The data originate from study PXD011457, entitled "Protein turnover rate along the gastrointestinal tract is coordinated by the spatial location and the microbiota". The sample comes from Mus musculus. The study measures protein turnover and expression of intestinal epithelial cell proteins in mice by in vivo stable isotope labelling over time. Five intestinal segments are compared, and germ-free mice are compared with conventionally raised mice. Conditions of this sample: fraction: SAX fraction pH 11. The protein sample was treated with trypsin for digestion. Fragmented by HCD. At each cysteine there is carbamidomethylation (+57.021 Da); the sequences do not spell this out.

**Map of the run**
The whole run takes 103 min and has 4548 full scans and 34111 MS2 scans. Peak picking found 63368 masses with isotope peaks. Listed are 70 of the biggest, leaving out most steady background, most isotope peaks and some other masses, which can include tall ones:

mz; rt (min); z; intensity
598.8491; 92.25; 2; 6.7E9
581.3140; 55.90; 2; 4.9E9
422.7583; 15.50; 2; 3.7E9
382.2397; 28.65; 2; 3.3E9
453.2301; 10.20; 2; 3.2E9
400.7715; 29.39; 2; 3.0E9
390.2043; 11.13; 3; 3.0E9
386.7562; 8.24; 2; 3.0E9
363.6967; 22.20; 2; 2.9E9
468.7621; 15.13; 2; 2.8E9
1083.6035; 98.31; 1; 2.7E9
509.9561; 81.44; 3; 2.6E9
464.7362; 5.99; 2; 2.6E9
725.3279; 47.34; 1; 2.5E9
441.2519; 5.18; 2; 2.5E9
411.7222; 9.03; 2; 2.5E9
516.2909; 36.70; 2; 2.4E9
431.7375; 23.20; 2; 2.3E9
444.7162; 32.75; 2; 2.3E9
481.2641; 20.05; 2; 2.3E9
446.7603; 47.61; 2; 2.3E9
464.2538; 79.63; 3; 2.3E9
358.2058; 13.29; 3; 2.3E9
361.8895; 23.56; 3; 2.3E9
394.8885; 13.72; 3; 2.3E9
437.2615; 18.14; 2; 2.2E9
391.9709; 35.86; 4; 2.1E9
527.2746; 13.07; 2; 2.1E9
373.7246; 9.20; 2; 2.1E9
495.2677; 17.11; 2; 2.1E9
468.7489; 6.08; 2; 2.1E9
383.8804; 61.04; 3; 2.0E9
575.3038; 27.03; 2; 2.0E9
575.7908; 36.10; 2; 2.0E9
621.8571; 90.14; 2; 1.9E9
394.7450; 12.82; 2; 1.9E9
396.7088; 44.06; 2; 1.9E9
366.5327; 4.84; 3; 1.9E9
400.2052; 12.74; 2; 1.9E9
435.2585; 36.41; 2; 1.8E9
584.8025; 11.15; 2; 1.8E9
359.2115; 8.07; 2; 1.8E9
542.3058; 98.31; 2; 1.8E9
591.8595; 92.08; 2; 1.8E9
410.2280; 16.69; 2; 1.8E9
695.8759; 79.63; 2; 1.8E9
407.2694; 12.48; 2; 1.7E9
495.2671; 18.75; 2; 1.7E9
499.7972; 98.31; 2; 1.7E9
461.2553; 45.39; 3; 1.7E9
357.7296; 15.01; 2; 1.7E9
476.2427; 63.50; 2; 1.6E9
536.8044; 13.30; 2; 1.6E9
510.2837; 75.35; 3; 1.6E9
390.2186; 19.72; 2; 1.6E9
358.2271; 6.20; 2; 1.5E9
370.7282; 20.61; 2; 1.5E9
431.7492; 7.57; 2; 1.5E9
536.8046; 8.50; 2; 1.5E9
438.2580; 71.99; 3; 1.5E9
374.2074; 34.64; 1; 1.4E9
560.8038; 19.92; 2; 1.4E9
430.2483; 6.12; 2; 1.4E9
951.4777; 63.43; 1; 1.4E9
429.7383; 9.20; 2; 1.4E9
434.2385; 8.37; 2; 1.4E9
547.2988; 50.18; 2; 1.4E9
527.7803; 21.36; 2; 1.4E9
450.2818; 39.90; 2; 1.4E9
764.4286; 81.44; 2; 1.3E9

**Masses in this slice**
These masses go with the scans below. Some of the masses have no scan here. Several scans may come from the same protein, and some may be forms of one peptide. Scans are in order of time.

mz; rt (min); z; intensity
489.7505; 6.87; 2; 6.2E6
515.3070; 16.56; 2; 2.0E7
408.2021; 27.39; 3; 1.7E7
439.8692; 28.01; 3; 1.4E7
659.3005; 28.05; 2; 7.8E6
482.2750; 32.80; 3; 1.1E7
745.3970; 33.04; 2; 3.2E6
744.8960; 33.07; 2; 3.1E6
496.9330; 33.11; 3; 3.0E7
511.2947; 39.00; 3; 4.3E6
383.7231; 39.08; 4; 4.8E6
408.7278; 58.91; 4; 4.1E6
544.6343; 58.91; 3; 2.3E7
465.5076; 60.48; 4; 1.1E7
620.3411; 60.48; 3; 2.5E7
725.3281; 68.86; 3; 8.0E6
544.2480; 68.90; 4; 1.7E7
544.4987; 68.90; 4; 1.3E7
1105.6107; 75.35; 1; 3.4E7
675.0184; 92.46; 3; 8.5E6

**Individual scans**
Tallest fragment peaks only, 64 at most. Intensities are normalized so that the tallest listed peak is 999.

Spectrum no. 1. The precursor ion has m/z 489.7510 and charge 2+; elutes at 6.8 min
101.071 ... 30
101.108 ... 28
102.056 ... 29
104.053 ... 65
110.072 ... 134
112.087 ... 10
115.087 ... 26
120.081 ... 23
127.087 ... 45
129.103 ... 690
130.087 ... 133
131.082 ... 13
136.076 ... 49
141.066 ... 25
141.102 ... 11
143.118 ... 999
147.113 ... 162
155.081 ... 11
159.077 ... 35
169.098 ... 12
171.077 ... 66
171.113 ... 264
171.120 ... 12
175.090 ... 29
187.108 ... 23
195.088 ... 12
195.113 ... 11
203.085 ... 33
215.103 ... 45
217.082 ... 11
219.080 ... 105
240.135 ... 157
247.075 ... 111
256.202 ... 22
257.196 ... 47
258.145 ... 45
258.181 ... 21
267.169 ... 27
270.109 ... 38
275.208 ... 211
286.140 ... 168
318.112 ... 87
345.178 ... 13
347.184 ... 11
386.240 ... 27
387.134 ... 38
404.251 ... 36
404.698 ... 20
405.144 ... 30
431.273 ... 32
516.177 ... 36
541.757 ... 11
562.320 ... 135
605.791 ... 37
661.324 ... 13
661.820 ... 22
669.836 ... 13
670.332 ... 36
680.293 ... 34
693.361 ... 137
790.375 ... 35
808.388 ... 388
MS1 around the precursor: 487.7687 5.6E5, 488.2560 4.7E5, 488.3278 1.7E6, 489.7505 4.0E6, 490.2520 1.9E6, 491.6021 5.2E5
Peak annotations:
147.113 y1 +K
275.208 y2 +K
404.251 y3 +E
562.320 y5 +AS
693.361 y6 +M
347.184 y6(2+)
808.388 y7 +D
404.698 y7(2+)
171.113 b2 +AV
286.140 b3 +D
129.103 y1-18
130.087 y1-17
257.196 y2-18
258.181 y2-17
386.240 y3-18
790.375 y7-18
143.118 a2
258.145 a3
131.082 internal-AS-28
141.066 internal-AS-18
159.077 internal-AS
175.090 internal-MA-28
187.108 internal-VD-28
203.085 internal-MA
215.103 internal-VD
217.082 internal-SE
219.080 internal-DM-28
247.075 internal-DM
318.112 internal-DMA
345.178 internal-SEK
405.144 internal-DMAS
101.108 imm K
102.056 imm E
104.053 imm M
Candidates: {"AVDMASEKK": "99%"}

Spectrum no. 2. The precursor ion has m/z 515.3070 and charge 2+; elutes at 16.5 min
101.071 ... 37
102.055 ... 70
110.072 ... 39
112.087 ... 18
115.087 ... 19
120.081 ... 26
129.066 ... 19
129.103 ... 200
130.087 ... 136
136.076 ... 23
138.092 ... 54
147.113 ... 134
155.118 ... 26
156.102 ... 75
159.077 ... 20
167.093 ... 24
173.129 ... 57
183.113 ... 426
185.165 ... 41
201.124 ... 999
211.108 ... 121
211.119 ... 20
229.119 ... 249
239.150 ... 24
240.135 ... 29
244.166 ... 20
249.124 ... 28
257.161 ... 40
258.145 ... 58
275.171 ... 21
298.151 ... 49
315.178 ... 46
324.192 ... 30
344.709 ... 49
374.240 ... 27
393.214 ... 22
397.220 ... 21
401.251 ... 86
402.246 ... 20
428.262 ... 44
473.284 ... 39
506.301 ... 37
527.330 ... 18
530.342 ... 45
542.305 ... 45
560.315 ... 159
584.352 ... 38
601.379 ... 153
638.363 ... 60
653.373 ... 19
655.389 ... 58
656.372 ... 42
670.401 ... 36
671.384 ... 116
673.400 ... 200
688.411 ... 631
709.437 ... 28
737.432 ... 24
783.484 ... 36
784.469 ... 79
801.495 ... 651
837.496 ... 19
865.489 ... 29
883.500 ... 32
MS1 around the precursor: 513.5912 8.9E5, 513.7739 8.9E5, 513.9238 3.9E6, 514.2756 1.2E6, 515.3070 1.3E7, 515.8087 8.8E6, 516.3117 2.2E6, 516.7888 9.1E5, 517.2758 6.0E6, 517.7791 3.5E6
Peak annotations:
147.113 y1 +K
275.171 y2 +Q
374.240 y3 +V
530.342 y4 +R
601.379 y5 +A
688.411 y6 +S
344.709 y6(2+)
801.495 y7 +L
401.251 y7(2+)
229.119 b2 +EV
656.372 b6
883.500 b8 +VQ
129.103 y1-18
130.087 y1-17
258.145 y2-17
257.161 y4-17(2+)
584.352 y5-17
670.401 y6-18
671.384 y6-17
783.484 y7-18
784.469 y7-17
211.108 b2-18
324.192 b3-18
638.363 b6-18
737.432 b7-18
865.489 b8-18
102.055 a1
201.124 a2
506.301 prec-18(2+)
159.077 internal-SA
315.178 internal-SAR
428.262 internal-LSAR
101.071 imm Q
112.087 imm R-17
Candidates: {"EVLSARVQK": "99%"}

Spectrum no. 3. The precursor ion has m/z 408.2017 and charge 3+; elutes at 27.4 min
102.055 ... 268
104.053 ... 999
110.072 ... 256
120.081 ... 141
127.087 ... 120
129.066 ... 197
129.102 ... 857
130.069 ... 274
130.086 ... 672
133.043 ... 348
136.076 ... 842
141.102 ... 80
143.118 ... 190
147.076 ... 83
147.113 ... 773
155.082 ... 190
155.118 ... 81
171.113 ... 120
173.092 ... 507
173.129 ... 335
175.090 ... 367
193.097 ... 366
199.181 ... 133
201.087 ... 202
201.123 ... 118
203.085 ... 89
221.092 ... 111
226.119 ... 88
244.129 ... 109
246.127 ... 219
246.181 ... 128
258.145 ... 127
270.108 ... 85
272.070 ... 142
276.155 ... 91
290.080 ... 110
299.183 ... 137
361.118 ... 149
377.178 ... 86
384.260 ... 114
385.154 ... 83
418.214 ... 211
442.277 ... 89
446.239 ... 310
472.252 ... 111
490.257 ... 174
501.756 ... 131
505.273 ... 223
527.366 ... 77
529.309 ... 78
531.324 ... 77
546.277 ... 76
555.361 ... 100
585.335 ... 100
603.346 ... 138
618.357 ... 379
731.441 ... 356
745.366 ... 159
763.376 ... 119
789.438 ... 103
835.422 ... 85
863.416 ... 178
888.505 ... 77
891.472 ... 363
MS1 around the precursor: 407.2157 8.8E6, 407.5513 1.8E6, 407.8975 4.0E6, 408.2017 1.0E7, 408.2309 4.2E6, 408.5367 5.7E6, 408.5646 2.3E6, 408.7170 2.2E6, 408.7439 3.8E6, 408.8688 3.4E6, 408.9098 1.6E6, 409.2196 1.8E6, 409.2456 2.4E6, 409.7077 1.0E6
Peak annotations:
147.113 y1 +K
175.090 y3(2+) +SD
505.273 y4 +R
618.357 y5 +I
731.441 y6 +L
891.472 y7 +C
446.239 y7(2+)
546.277 y9(2+) +AE
203.085 b2 +MA
129.102 y1-18
130.086 y1-17
244.129 y2-18
501.756 y8-18(2+)
361.118 internal-AEC
472.252 internal-IRSD
102.055 imm E
104.053 imm M
133.043 imm C(cam)
Candidates: {"MAECLIRSDK": "99%"}

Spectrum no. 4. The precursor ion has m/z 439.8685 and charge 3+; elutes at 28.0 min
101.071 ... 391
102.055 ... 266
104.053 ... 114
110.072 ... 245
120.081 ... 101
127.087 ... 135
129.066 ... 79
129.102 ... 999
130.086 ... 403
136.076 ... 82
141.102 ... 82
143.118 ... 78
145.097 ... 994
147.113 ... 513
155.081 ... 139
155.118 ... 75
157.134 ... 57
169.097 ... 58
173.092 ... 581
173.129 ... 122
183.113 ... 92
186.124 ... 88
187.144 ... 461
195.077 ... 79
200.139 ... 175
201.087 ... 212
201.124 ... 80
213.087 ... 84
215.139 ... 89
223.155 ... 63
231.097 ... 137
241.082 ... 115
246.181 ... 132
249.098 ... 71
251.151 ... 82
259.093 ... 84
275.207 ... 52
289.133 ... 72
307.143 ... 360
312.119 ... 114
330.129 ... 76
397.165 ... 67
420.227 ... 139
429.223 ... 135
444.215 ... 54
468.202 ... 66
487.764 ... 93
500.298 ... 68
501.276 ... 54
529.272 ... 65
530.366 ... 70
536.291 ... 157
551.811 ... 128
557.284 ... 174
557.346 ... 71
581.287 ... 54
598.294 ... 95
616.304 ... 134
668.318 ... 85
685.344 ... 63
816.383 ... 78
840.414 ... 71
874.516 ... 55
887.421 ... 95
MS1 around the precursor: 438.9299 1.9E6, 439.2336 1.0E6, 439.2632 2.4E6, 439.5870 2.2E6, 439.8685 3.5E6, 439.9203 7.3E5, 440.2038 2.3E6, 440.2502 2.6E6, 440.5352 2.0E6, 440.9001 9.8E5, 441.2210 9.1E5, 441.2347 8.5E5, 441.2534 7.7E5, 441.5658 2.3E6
Peak annotations:
147.113 y1 +K
307.143 y2 +C
420.227 y3 +I
557.284 y4 +H
685.344 y5 +Q
816.383 y6 +M
887.421 y7 +A
444.215 y7(2+)
173.092 b2 +TA
129.102 y1-18
130.086 y1-17
289.133 y2-18
668.318 y5-17
155.081 b2-18
145.097 a2
312.119 internal-AEE-18
330.129 internal-AEE
397.165 internal-MQH
468.202 internal-AMQH
101.071 imm Q
102.055 imm E
104.053 imm M
110.072 imm H
Candidates: {"TAEEAMQHICK": "99%"}

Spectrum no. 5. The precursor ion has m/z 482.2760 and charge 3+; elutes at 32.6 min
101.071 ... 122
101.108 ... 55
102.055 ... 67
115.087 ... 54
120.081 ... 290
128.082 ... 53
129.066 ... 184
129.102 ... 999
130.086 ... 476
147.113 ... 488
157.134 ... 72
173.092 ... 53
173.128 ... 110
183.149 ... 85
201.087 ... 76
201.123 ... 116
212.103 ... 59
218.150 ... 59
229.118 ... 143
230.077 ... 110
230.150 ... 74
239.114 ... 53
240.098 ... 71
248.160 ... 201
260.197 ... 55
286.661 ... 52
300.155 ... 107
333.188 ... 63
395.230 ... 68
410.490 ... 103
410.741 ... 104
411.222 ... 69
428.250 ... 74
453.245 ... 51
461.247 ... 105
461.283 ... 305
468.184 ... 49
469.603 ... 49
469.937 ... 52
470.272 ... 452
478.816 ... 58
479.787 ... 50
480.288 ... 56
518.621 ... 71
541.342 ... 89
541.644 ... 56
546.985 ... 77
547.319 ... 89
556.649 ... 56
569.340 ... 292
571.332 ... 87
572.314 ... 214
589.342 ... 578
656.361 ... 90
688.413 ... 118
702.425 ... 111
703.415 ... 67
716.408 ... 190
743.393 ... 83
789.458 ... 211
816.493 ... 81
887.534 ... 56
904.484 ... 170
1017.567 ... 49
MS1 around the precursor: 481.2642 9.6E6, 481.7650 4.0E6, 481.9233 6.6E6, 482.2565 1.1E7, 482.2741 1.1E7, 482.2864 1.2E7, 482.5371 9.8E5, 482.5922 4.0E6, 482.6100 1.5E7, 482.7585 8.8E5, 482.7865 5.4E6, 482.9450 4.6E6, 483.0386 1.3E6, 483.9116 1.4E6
Peak annotations:
147.113 y1 +K
218.150 y2 +A
461.283 y4 +SR
589.342 y5 +Q
702.425 y6 +L
789.458 y7 +S
395.230 y7(2+)
904.484 y8 +D
1017.567 y9 +L
428.250 b4
656.361 b6 +LD
743.393 b7 +S
129.102 y1-18
130.086 y1-17
201.123 y2-17
571.332 y5-18
572.314 y5-17
286.661 y5-17(2+)
411.222 b4-17
101.108 a1
300.155 internal-VEA
101.071 imm Q
102.055 imm E
Candidates: {"KVEALDSLQSRAK": "99%"}

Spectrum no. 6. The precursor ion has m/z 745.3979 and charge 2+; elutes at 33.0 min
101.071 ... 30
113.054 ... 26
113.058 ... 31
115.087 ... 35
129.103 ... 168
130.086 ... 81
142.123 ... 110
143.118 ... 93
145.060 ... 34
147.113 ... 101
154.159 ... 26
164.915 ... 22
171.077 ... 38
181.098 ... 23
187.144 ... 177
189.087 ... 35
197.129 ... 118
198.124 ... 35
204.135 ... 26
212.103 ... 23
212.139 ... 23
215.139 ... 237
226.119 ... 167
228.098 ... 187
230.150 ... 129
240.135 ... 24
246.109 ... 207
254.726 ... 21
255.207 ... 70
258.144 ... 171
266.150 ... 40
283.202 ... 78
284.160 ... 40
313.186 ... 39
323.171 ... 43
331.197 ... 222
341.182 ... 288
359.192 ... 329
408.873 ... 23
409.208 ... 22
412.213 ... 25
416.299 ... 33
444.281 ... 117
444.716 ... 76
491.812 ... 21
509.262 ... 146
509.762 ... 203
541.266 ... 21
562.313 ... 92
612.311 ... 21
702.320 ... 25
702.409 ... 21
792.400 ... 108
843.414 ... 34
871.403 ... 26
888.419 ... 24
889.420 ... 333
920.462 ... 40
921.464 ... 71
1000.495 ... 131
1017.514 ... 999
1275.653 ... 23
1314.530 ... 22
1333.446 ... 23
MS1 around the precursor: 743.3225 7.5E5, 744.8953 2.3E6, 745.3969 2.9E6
Peak annotations:
147.113 y1 +K
562.313 y4 +RMQ
792.400 y6 +TE
920.462 y7 +Q
1017.514 y8 +P
509.262 y8(2+)
215.139 b2 +IT
359.192 b4 +SG
129.103 y1-18
130.086 y1-17
258.144 y2-17
1000.495 y8-17
197.129 b2-18
284.160 b3-18
341.182 b4-18
187.144 a2
331.197 a4
145.060 internal-SG
171.077 internal-TS-18
189.087 internal-TS
198.124 internal-PQ-28
226.119 internal-PQ
228.098 internal-TSG-18
246.109 internal-TSG
612.311 internal-PQTER
101.071 imm Q
509.762 y8(2+) M+1
921.464 y7 M+1
Candidates: {"ITSGIPQTERMQK with an M+1 precursor": "99%"}

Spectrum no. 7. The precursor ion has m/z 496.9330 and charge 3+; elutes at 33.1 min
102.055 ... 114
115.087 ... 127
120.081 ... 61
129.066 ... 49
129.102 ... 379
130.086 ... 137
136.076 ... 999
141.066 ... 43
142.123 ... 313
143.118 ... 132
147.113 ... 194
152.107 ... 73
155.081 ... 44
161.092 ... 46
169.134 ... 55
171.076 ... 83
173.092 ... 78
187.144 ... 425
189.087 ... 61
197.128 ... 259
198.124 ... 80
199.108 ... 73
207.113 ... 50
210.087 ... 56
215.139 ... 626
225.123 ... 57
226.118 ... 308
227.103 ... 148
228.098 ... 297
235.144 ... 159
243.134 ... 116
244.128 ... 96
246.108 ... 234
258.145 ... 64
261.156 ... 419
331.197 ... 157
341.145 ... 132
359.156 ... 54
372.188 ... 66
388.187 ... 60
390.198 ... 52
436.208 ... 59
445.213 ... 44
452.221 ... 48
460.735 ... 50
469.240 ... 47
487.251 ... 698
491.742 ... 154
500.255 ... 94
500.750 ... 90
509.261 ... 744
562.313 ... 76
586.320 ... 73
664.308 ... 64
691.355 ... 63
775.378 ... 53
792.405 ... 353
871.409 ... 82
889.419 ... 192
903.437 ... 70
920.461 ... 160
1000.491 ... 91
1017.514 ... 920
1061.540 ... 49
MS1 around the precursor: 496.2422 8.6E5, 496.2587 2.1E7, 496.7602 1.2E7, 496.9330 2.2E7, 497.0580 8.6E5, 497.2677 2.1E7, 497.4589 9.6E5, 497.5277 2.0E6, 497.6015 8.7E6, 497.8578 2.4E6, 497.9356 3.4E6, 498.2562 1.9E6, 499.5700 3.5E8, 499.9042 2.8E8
Peak annotations:
147.113 y1 +K
562.313 y4 +RMQ
691.355 y5 +E
792.405 y6 +T
920.461 y7 +Q
460.735 y7(2+)
1017.514 y8 +P
509.261 y8(2+)
215.139 b2 +IT
129.102 y1-18
130.086 y1-17
258.145 y2-17
775.378 y6-17
903.437 y7-17
452.221 y7-17(2+)
1000.491 y8-17
500.255 y8-18(2+)
500.750 y8-17(2+)
197.128 b2-18
187.144 a2
161.092 internal-TS-28
171.076 internal-TS-18
189.087 internal-TS
198.124 internal-PQ-28
226.118 internal-PQ
228.098 internal-TSG-18
246.108 internal-TSG
341.145 internal-QTE-18
359.156 internal-QTE
102.055 imm E
Candidates: {"ITSGIPQTERMQK": "99%"}

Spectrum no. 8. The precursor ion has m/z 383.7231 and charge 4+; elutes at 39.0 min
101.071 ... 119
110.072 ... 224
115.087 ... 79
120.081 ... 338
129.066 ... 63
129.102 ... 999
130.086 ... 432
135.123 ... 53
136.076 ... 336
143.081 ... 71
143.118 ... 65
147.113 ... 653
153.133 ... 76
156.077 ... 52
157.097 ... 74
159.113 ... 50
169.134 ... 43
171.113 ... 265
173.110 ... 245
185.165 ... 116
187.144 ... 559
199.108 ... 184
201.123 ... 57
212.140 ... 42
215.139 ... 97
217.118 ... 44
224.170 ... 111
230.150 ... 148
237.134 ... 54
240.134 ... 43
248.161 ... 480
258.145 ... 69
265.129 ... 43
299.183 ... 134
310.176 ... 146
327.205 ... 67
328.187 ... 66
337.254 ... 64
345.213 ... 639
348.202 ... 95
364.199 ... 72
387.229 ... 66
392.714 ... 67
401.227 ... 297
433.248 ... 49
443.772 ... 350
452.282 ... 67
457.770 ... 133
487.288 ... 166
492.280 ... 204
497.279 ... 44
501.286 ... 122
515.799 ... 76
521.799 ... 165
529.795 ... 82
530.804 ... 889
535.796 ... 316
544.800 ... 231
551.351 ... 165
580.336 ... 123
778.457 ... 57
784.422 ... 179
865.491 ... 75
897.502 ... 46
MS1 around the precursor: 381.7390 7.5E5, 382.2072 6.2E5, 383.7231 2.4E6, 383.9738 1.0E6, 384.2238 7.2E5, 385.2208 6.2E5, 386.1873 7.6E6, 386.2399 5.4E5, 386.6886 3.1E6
Peak annotations:
147.113 y1 +K
248.161 y2 +T
345.213 y3 +P
173.110 y3(2+)
348.202 y13(4+)
143.081 b2 +AA
299.183 b3 +R
401.227 b8(2+)
457.770 b9(2+) +I
501.286 b10(2+) +S
544.800 b11(2+) +S
129.102 y1-18
130.086 y1-17
230.150 y2-18
327.205 y3-18
328.187 y3-17
580.336 b6-17
784.422 b8-17
392.714 b8-17(2+)
897.502 b9-17
492.280 b10-18(2+)
535.796 b11-18(2+)
115.087 a2
143.118 internal-GI-28
171.113 internal-GI
199.108 internal-PT
201.123 internal-IS
240.134 internal-GIS-18
258.145 internal-GIS
120.081 imm F
Candidates: {"AARAARFGISSVPTK": "99%"}

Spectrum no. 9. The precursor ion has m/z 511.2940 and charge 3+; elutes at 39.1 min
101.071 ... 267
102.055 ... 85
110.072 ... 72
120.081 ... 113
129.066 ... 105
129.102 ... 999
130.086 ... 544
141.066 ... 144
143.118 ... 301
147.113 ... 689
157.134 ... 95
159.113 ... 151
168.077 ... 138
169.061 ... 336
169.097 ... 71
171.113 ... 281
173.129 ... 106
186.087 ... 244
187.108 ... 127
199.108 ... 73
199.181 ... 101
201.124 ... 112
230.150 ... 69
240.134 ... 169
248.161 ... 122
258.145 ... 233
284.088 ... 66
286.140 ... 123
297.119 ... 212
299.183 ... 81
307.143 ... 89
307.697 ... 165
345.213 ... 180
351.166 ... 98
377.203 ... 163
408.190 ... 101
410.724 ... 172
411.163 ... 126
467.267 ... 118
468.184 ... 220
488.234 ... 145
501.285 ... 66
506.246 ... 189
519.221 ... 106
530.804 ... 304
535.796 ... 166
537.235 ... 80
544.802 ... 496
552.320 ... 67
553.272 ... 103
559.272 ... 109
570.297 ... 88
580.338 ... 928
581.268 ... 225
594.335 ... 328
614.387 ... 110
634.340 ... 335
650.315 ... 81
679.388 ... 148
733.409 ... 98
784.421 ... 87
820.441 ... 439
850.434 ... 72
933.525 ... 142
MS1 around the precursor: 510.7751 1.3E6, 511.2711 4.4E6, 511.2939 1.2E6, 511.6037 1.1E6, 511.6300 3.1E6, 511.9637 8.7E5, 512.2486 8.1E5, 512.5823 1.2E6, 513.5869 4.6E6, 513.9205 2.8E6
The same neutral mass as scan 8, in a different charge state and at about the same time. Recurring here: that scan's b3, b10(2+), b11(2+), y1, y2 and y3.
Peak annotations:
147.113 y1 +K
248.161 y2 +T
345.213 y3 +P
299.183 b3 +AAR
501.285 b10(2+)
544.802 b11(2+) +S
594.335 b12(2+) +V
129.102 y1-18
130.086 y1-17
230.150 y2-18
784.421 b8-17
535.796 b11-18(2+)
240.134 internal-GIS-18
258.145 internal-GIS
120.081 imm F
Candidates: {"AARAARFGISSVPTK": "90%"}
Likely interfering peptide: QGQDGLLSVKETEK, 3+, precursor 511.27. Ions: b2 186.087, y3 377.203, y4 506.246, y5 634.340, y6 733.409, y7 820.441, y8 933.525

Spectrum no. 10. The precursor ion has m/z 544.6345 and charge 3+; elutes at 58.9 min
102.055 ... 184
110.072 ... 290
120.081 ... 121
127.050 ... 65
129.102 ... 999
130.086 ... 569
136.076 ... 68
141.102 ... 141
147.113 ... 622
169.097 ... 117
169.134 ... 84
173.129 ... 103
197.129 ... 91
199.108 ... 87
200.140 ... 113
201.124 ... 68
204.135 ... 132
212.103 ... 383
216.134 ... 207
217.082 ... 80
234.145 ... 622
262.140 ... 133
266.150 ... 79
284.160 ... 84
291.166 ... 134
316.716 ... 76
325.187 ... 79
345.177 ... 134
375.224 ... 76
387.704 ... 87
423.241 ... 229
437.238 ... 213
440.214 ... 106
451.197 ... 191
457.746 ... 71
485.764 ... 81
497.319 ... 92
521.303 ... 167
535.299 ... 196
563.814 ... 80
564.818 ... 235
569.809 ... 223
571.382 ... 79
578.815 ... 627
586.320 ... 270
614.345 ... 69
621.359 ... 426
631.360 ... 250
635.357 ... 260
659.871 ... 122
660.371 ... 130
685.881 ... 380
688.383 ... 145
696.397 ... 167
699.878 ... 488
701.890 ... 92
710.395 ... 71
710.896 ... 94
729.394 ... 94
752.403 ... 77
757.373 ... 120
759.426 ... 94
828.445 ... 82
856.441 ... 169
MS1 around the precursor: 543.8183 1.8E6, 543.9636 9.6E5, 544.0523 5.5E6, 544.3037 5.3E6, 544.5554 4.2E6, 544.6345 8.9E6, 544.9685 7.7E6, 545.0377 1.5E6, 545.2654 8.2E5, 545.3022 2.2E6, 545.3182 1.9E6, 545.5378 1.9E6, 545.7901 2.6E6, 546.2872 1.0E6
Peak annotations:
147.113 y1 +K
234.145 y2 +S
759.426 y7
387.704 b6(2+)
437.238 b7(2+) +V
485.764 b8(2+) +P
535.299 b9(2+) +V
578.815 b10(2+) +S
635.357 b11(2+) +L
699.878 b12(2+) +E
129.102 y1-18
130.086 y1-17
216.134 y2-18
345.177 y3-18
729.394 y13-18(2+)
757.373 b6-17
856.441 b7-17
569.809 b10-18(2+)
169.134 internal-VP-28
173.129 internal-SL-28
197.129 internal-VP
201.124 internal-SL
217.082 internal-ES
266.150 internal-PVS-18
284.160 internal-PVS
102.055 imm E
120.081 imm F
Candidates: {"RAERFNVPVSLESK": "99%"}

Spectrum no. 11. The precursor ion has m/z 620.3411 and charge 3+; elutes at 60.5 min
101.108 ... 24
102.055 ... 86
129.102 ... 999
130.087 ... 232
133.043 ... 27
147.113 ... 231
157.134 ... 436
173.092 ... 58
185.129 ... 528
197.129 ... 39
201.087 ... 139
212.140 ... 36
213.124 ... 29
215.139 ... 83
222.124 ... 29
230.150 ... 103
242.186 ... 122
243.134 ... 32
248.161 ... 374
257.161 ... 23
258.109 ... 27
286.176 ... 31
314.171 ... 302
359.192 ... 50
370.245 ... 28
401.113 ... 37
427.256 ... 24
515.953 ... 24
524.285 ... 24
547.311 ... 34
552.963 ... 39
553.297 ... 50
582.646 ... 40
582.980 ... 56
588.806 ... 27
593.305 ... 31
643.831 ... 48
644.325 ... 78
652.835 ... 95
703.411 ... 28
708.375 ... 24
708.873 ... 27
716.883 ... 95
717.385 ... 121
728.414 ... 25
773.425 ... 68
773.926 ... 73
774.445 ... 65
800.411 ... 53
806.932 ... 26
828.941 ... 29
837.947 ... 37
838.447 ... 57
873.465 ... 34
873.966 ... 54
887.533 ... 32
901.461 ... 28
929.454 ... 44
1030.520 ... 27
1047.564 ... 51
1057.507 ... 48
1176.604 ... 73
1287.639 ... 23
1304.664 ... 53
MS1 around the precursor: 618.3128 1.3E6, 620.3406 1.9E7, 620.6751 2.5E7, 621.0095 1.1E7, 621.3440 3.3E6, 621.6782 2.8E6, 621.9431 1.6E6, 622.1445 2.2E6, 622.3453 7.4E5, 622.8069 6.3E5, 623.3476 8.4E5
Peak annotations:
147.113 y1 +K
248.161 y2 +T
547.311 y5 +GLE
703.411 y6 +R
774.445 y7 +A
887.533 y8 +L
1047.564 y9 +C
524.285 y9(2+)
1176.604 y10 +E
588.806 y10(2+)
1304.664 y11 +Q
652.835 y11(2+)
716.883 y12(2+) +K
773.425 y13(2+) +L
515.953 y13(3+)
837.947 y14(2+) +E
873.465 y15(2+) +A
582.646 y15(3+)
185.129 b2 +LA
314.171 b3 +E
427.256 b4 +L
129.102 y1-18
130.087 y1-17
230.150 y2-18
359.192 y3-18
1287.639 y11-17
643.831 y11-18(2+)
644.325 y11-17(2+)
708.375 y12-17(2+)
828.941 y14-18(2+)
157.134 a2
286.176 a3
173.092 internal-AE-28
201.087 internal-AE
215.139 internal-EL-28
242.186 internal-LK
243.134 internal-EL
257.161 internal-KQ
258.109 internal-QE
370.245 internal-LKQ
101.108 imm K
102.055 imm E
133.043 imm C(cam)
582.980 y15(3+) M+1
708.873 y12-17(2+) M+1
717.385 y12(2+) M+1
773.926 y13(2+) M+1
838.447 y14(2+) M+1
873.966 y15(2+) M+1
Candidates: {"LAELKQECLARGLETK": "99%"}

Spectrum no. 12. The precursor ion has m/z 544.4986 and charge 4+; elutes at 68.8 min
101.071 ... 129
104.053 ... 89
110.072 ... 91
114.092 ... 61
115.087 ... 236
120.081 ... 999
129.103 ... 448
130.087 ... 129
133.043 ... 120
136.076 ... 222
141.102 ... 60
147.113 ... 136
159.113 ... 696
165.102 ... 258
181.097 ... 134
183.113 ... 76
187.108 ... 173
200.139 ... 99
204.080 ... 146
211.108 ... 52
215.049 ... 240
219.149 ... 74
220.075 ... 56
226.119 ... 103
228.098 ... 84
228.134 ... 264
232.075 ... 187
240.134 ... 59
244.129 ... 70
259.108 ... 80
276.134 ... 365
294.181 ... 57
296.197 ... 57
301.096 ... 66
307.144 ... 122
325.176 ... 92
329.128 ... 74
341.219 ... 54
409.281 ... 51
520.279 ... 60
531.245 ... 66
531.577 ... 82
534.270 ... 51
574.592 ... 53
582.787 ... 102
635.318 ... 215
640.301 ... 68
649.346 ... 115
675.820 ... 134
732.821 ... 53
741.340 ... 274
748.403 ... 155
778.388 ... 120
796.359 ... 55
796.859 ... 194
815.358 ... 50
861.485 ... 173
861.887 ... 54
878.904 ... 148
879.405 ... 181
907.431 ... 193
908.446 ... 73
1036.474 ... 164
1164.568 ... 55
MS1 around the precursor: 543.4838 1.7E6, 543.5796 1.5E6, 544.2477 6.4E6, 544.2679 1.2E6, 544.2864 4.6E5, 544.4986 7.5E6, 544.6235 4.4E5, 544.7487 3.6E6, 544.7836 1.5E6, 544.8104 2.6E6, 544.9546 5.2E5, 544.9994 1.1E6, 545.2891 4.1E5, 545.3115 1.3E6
Peak annotations:
147.113 y1 +K
307.144 y2 +C
649.346 y5 +SRV
325.176 y5(2+)
778.388 y6 +E
907.431 y7 +E
1036.474 y8 +E
1164.568 y9 +K
582.787 y9(2+)
640.301 y10(2+) +D
675.820 y11(2+) +A
741.340 y12(2+) +M
878.904 y14(2+) +FQ
232.075 b2 +AC
129.103 y1-18
130.087 y1-17
732.821 y12-17(2+)
796.359 y13-18(2+)
796.859 y13-17(2+)
301.096 b3-18
204.080 a2
101.071 imm Q
104.053 imm M
120.081 imm F
133.043 imm C(cam)
879.405 y14(2+) M+1
Candidates: {"ACSVFQMADKEEESRVCK with an M+1 precursor": "99%"}

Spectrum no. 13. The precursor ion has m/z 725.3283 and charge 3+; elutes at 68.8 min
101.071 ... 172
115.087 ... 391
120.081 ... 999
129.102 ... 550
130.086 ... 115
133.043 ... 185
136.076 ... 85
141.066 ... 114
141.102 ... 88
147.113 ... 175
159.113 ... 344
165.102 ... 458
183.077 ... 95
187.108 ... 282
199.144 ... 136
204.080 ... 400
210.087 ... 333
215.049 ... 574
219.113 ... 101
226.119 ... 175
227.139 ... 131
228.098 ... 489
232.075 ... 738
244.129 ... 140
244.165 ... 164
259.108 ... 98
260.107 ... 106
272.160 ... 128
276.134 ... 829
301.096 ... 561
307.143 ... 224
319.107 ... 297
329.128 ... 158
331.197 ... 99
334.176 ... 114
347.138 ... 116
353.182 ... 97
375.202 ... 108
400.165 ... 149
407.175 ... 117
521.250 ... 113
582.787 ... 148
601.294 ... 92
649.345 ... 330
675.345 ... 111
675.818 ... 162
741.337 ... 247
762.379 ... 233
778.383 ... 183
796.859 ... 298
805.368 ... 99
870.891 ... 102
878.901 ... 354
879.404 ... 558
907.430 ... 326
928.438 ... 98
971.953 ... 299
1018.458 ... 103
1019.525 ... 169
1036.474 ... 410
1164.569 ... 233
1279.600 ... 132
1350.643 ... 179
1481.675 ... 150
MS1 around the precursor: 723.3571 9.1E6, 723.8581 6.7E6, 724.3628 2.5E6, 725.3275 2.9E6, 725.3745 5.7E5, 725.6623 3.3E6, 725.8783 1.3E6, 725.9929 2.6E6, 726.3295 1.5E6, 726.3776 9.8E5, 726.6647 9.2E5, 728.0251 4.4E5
Peak annotations:
147.113 y1 +K
307.143 y2 +C
649.345 y5 +SRV
778.383 y6 +E
907.430 y7 +E
1036.474 y8 +E
1164.569 y9 +K
582.787 y9(2+)
1279.600 y10 +D
675.818 y11(2+) +A
1481.675 y12 +M
741.337 y12(2+)
805.368 y13(2+) +Q
878.901 y14(2+) +F
928.438 y15(2+) +V
971.953 y16(2+) +S
232.075 b2 +AC
319.107 b3 +S
129.102 y1-18
130.086 y1-17
1018.458 y8-18
796.859 y13-17(2+)
301.096 b3-18
400.165 b4-18
204.080 a2
159.113 internal-SV-28
187.108 internal-SV
244.129 internal-DK
260.107 internal-QM
276.134 internal-FQ
329.128 internal-CSV-18
334.176 internal-SVF
347.138 internal-CSV
375.202 internal-VFQ
407.175 internal-FQM
101.071 imm Q
120.081 imm F
133.043 imm C(cam)
879.404 y14(2+) M+1
Candidates: {"ACSVFQMADKEEESRVCK": "99%"}

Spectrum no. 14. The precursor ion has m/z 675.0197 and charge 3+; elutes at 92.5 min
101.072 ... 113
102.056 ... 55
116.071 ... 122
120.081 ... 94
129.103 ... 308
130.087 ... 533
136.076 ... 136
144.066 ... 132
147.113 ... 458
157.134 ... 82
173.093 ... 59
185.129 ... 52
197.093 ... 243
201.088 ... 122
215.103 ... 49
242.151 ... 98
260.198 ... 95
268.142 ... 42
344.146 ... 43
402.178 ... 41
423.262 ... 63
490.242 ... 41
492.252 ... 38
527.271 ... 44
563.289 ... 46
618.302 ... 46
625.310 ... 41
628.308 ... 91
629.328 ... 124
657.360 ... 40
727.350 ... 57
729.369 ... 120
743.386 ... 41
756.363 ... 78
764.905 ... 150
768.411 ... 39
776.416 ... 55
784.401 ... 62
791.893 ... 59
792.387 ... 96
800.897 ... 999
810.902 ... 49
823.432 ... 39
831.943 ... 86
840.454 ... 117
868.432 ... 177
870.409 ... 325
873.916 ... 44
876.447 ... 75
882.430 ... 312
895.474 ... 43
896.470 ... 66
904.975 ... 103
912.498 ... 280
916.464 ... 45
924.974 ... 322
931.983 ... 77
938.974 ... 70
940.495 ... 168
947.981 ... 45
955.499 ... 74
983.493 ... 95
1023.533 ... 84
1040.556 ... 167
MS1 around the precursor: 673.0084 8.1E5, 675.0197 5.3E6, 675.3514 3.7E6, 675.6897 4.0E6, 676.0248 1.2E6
Peak annotations:
147.113 y1 +K
260.198 y2 +I
423.262 y3 +Y
912.498 y7
1040.556 y8 +Q
840.454 y13(2+)
904.975 y14(2+) +E
940.495 y15(2+) +A
144.066 b1 +(+42.01)-T
215.103 b2 +A
344.146 b3 +E
628.308 b5 +QR
756.363 b6 +Q
870.409 b7 +N
983.493 b8 +L
492.252 b8(2+)
743.386 b12(2+)
800.897 b13(2+) +D
882.430 b14(2+) +Y
938.974 b15(2+) +I
129.103 y1-18
130.087 y1-17
895.474 y7-17
1023.533 y8-17
831.943 y13-17(2+)
896.470 y14-17(2+)
931.983 y15-17(2+)
197.093 b2-18
791.893 b13-18(2+)
792.387 b13-17(2+)
873.916 b14-17(2+)
116.071 a1
955.499 a8
173.093 internal-AE-28
201.088 internal-AE
242.151 internal-LQ
490.242 internal-AFRD
527.271 internal-QRQN
101.072 imm Q
102.056 imm E
120.081 imm F
136.076 imm Y
Candidates: {"(+42.01)-TAEQRQNLQAFRDYIK": "99%"}

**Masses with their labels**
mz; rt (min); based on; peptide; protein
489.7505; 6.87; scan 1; AVDMASEKK; Sarnp
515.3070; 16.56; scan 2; EVLSARVQK; Mfn2
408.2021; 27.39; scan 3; MAECLIRSDK; Rigi
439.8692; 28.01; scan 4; TAEEAMQHICK; Rigi
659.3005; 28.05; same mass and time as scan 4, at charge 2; TAEEAMQHICK; Rigi
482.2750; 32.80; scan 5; KVEALDSLQSRAK; Mfn2
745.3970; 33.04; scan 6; ITSGIPQTERMQK with an M+1 precursor; Sarnp
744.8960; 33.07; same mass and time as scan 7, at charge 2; ITSGIPQTERMQK; Sarnp
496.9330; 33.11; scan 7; ITSGIPQTERMQK; Sarnp
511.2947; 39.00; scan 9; AARAARFGISSVPTK; Sarnp
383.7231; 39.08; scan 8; AARAARFGISSVPTK; Sarnp
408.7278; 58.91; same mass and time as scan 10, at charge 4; RAERFNVPVSLESK; Sarnp
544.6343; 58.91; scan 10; RAERFNVPVSLESK; Sarnp
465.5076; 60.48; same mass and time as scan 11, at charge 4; LAELKQECLARGLETK; Sarnp
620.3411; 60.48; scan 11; LAELKQECLARGLETK; Sarnp
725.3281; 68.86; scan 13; ACSVFQMADKEEESRVCK; Rigi
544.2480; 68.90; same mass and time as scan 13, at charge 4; ACSVFQMADKEEESRVCK; Rigi
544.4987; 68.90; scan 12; ACSVFQMADKEEESRVCK with an M+1 precursor; Rigi
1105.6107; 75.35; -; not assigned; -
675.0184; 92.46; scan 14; (+42.01)-TAEQRQNLQAFRDYIK; Rigi

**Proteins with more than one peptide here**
- Scans 1, 6, 7, 8, 9, 10 and 11: 5 peptides of SAP domain-containing ribonucleoprotein (Sarnp, Q9D1J3). These scans cover residues 13-28, 81-89, 93-119 and 121-135 of its 210 residues.
- Scans 2 and 5: 2 peptides of Mitofusin-2 (Mfn2, Q80U63). These scans cover residues 308-316 and 720-732 of its 757 residues.
- Scans 3, 4, 12, 13 and 14: 4 peptides of Antiviral innate immune response receptor RIG-I (Rigi, Q6Q899). These scans cover residues 2-17, 155-164, 420-430 and 520-537 of its 926 residues.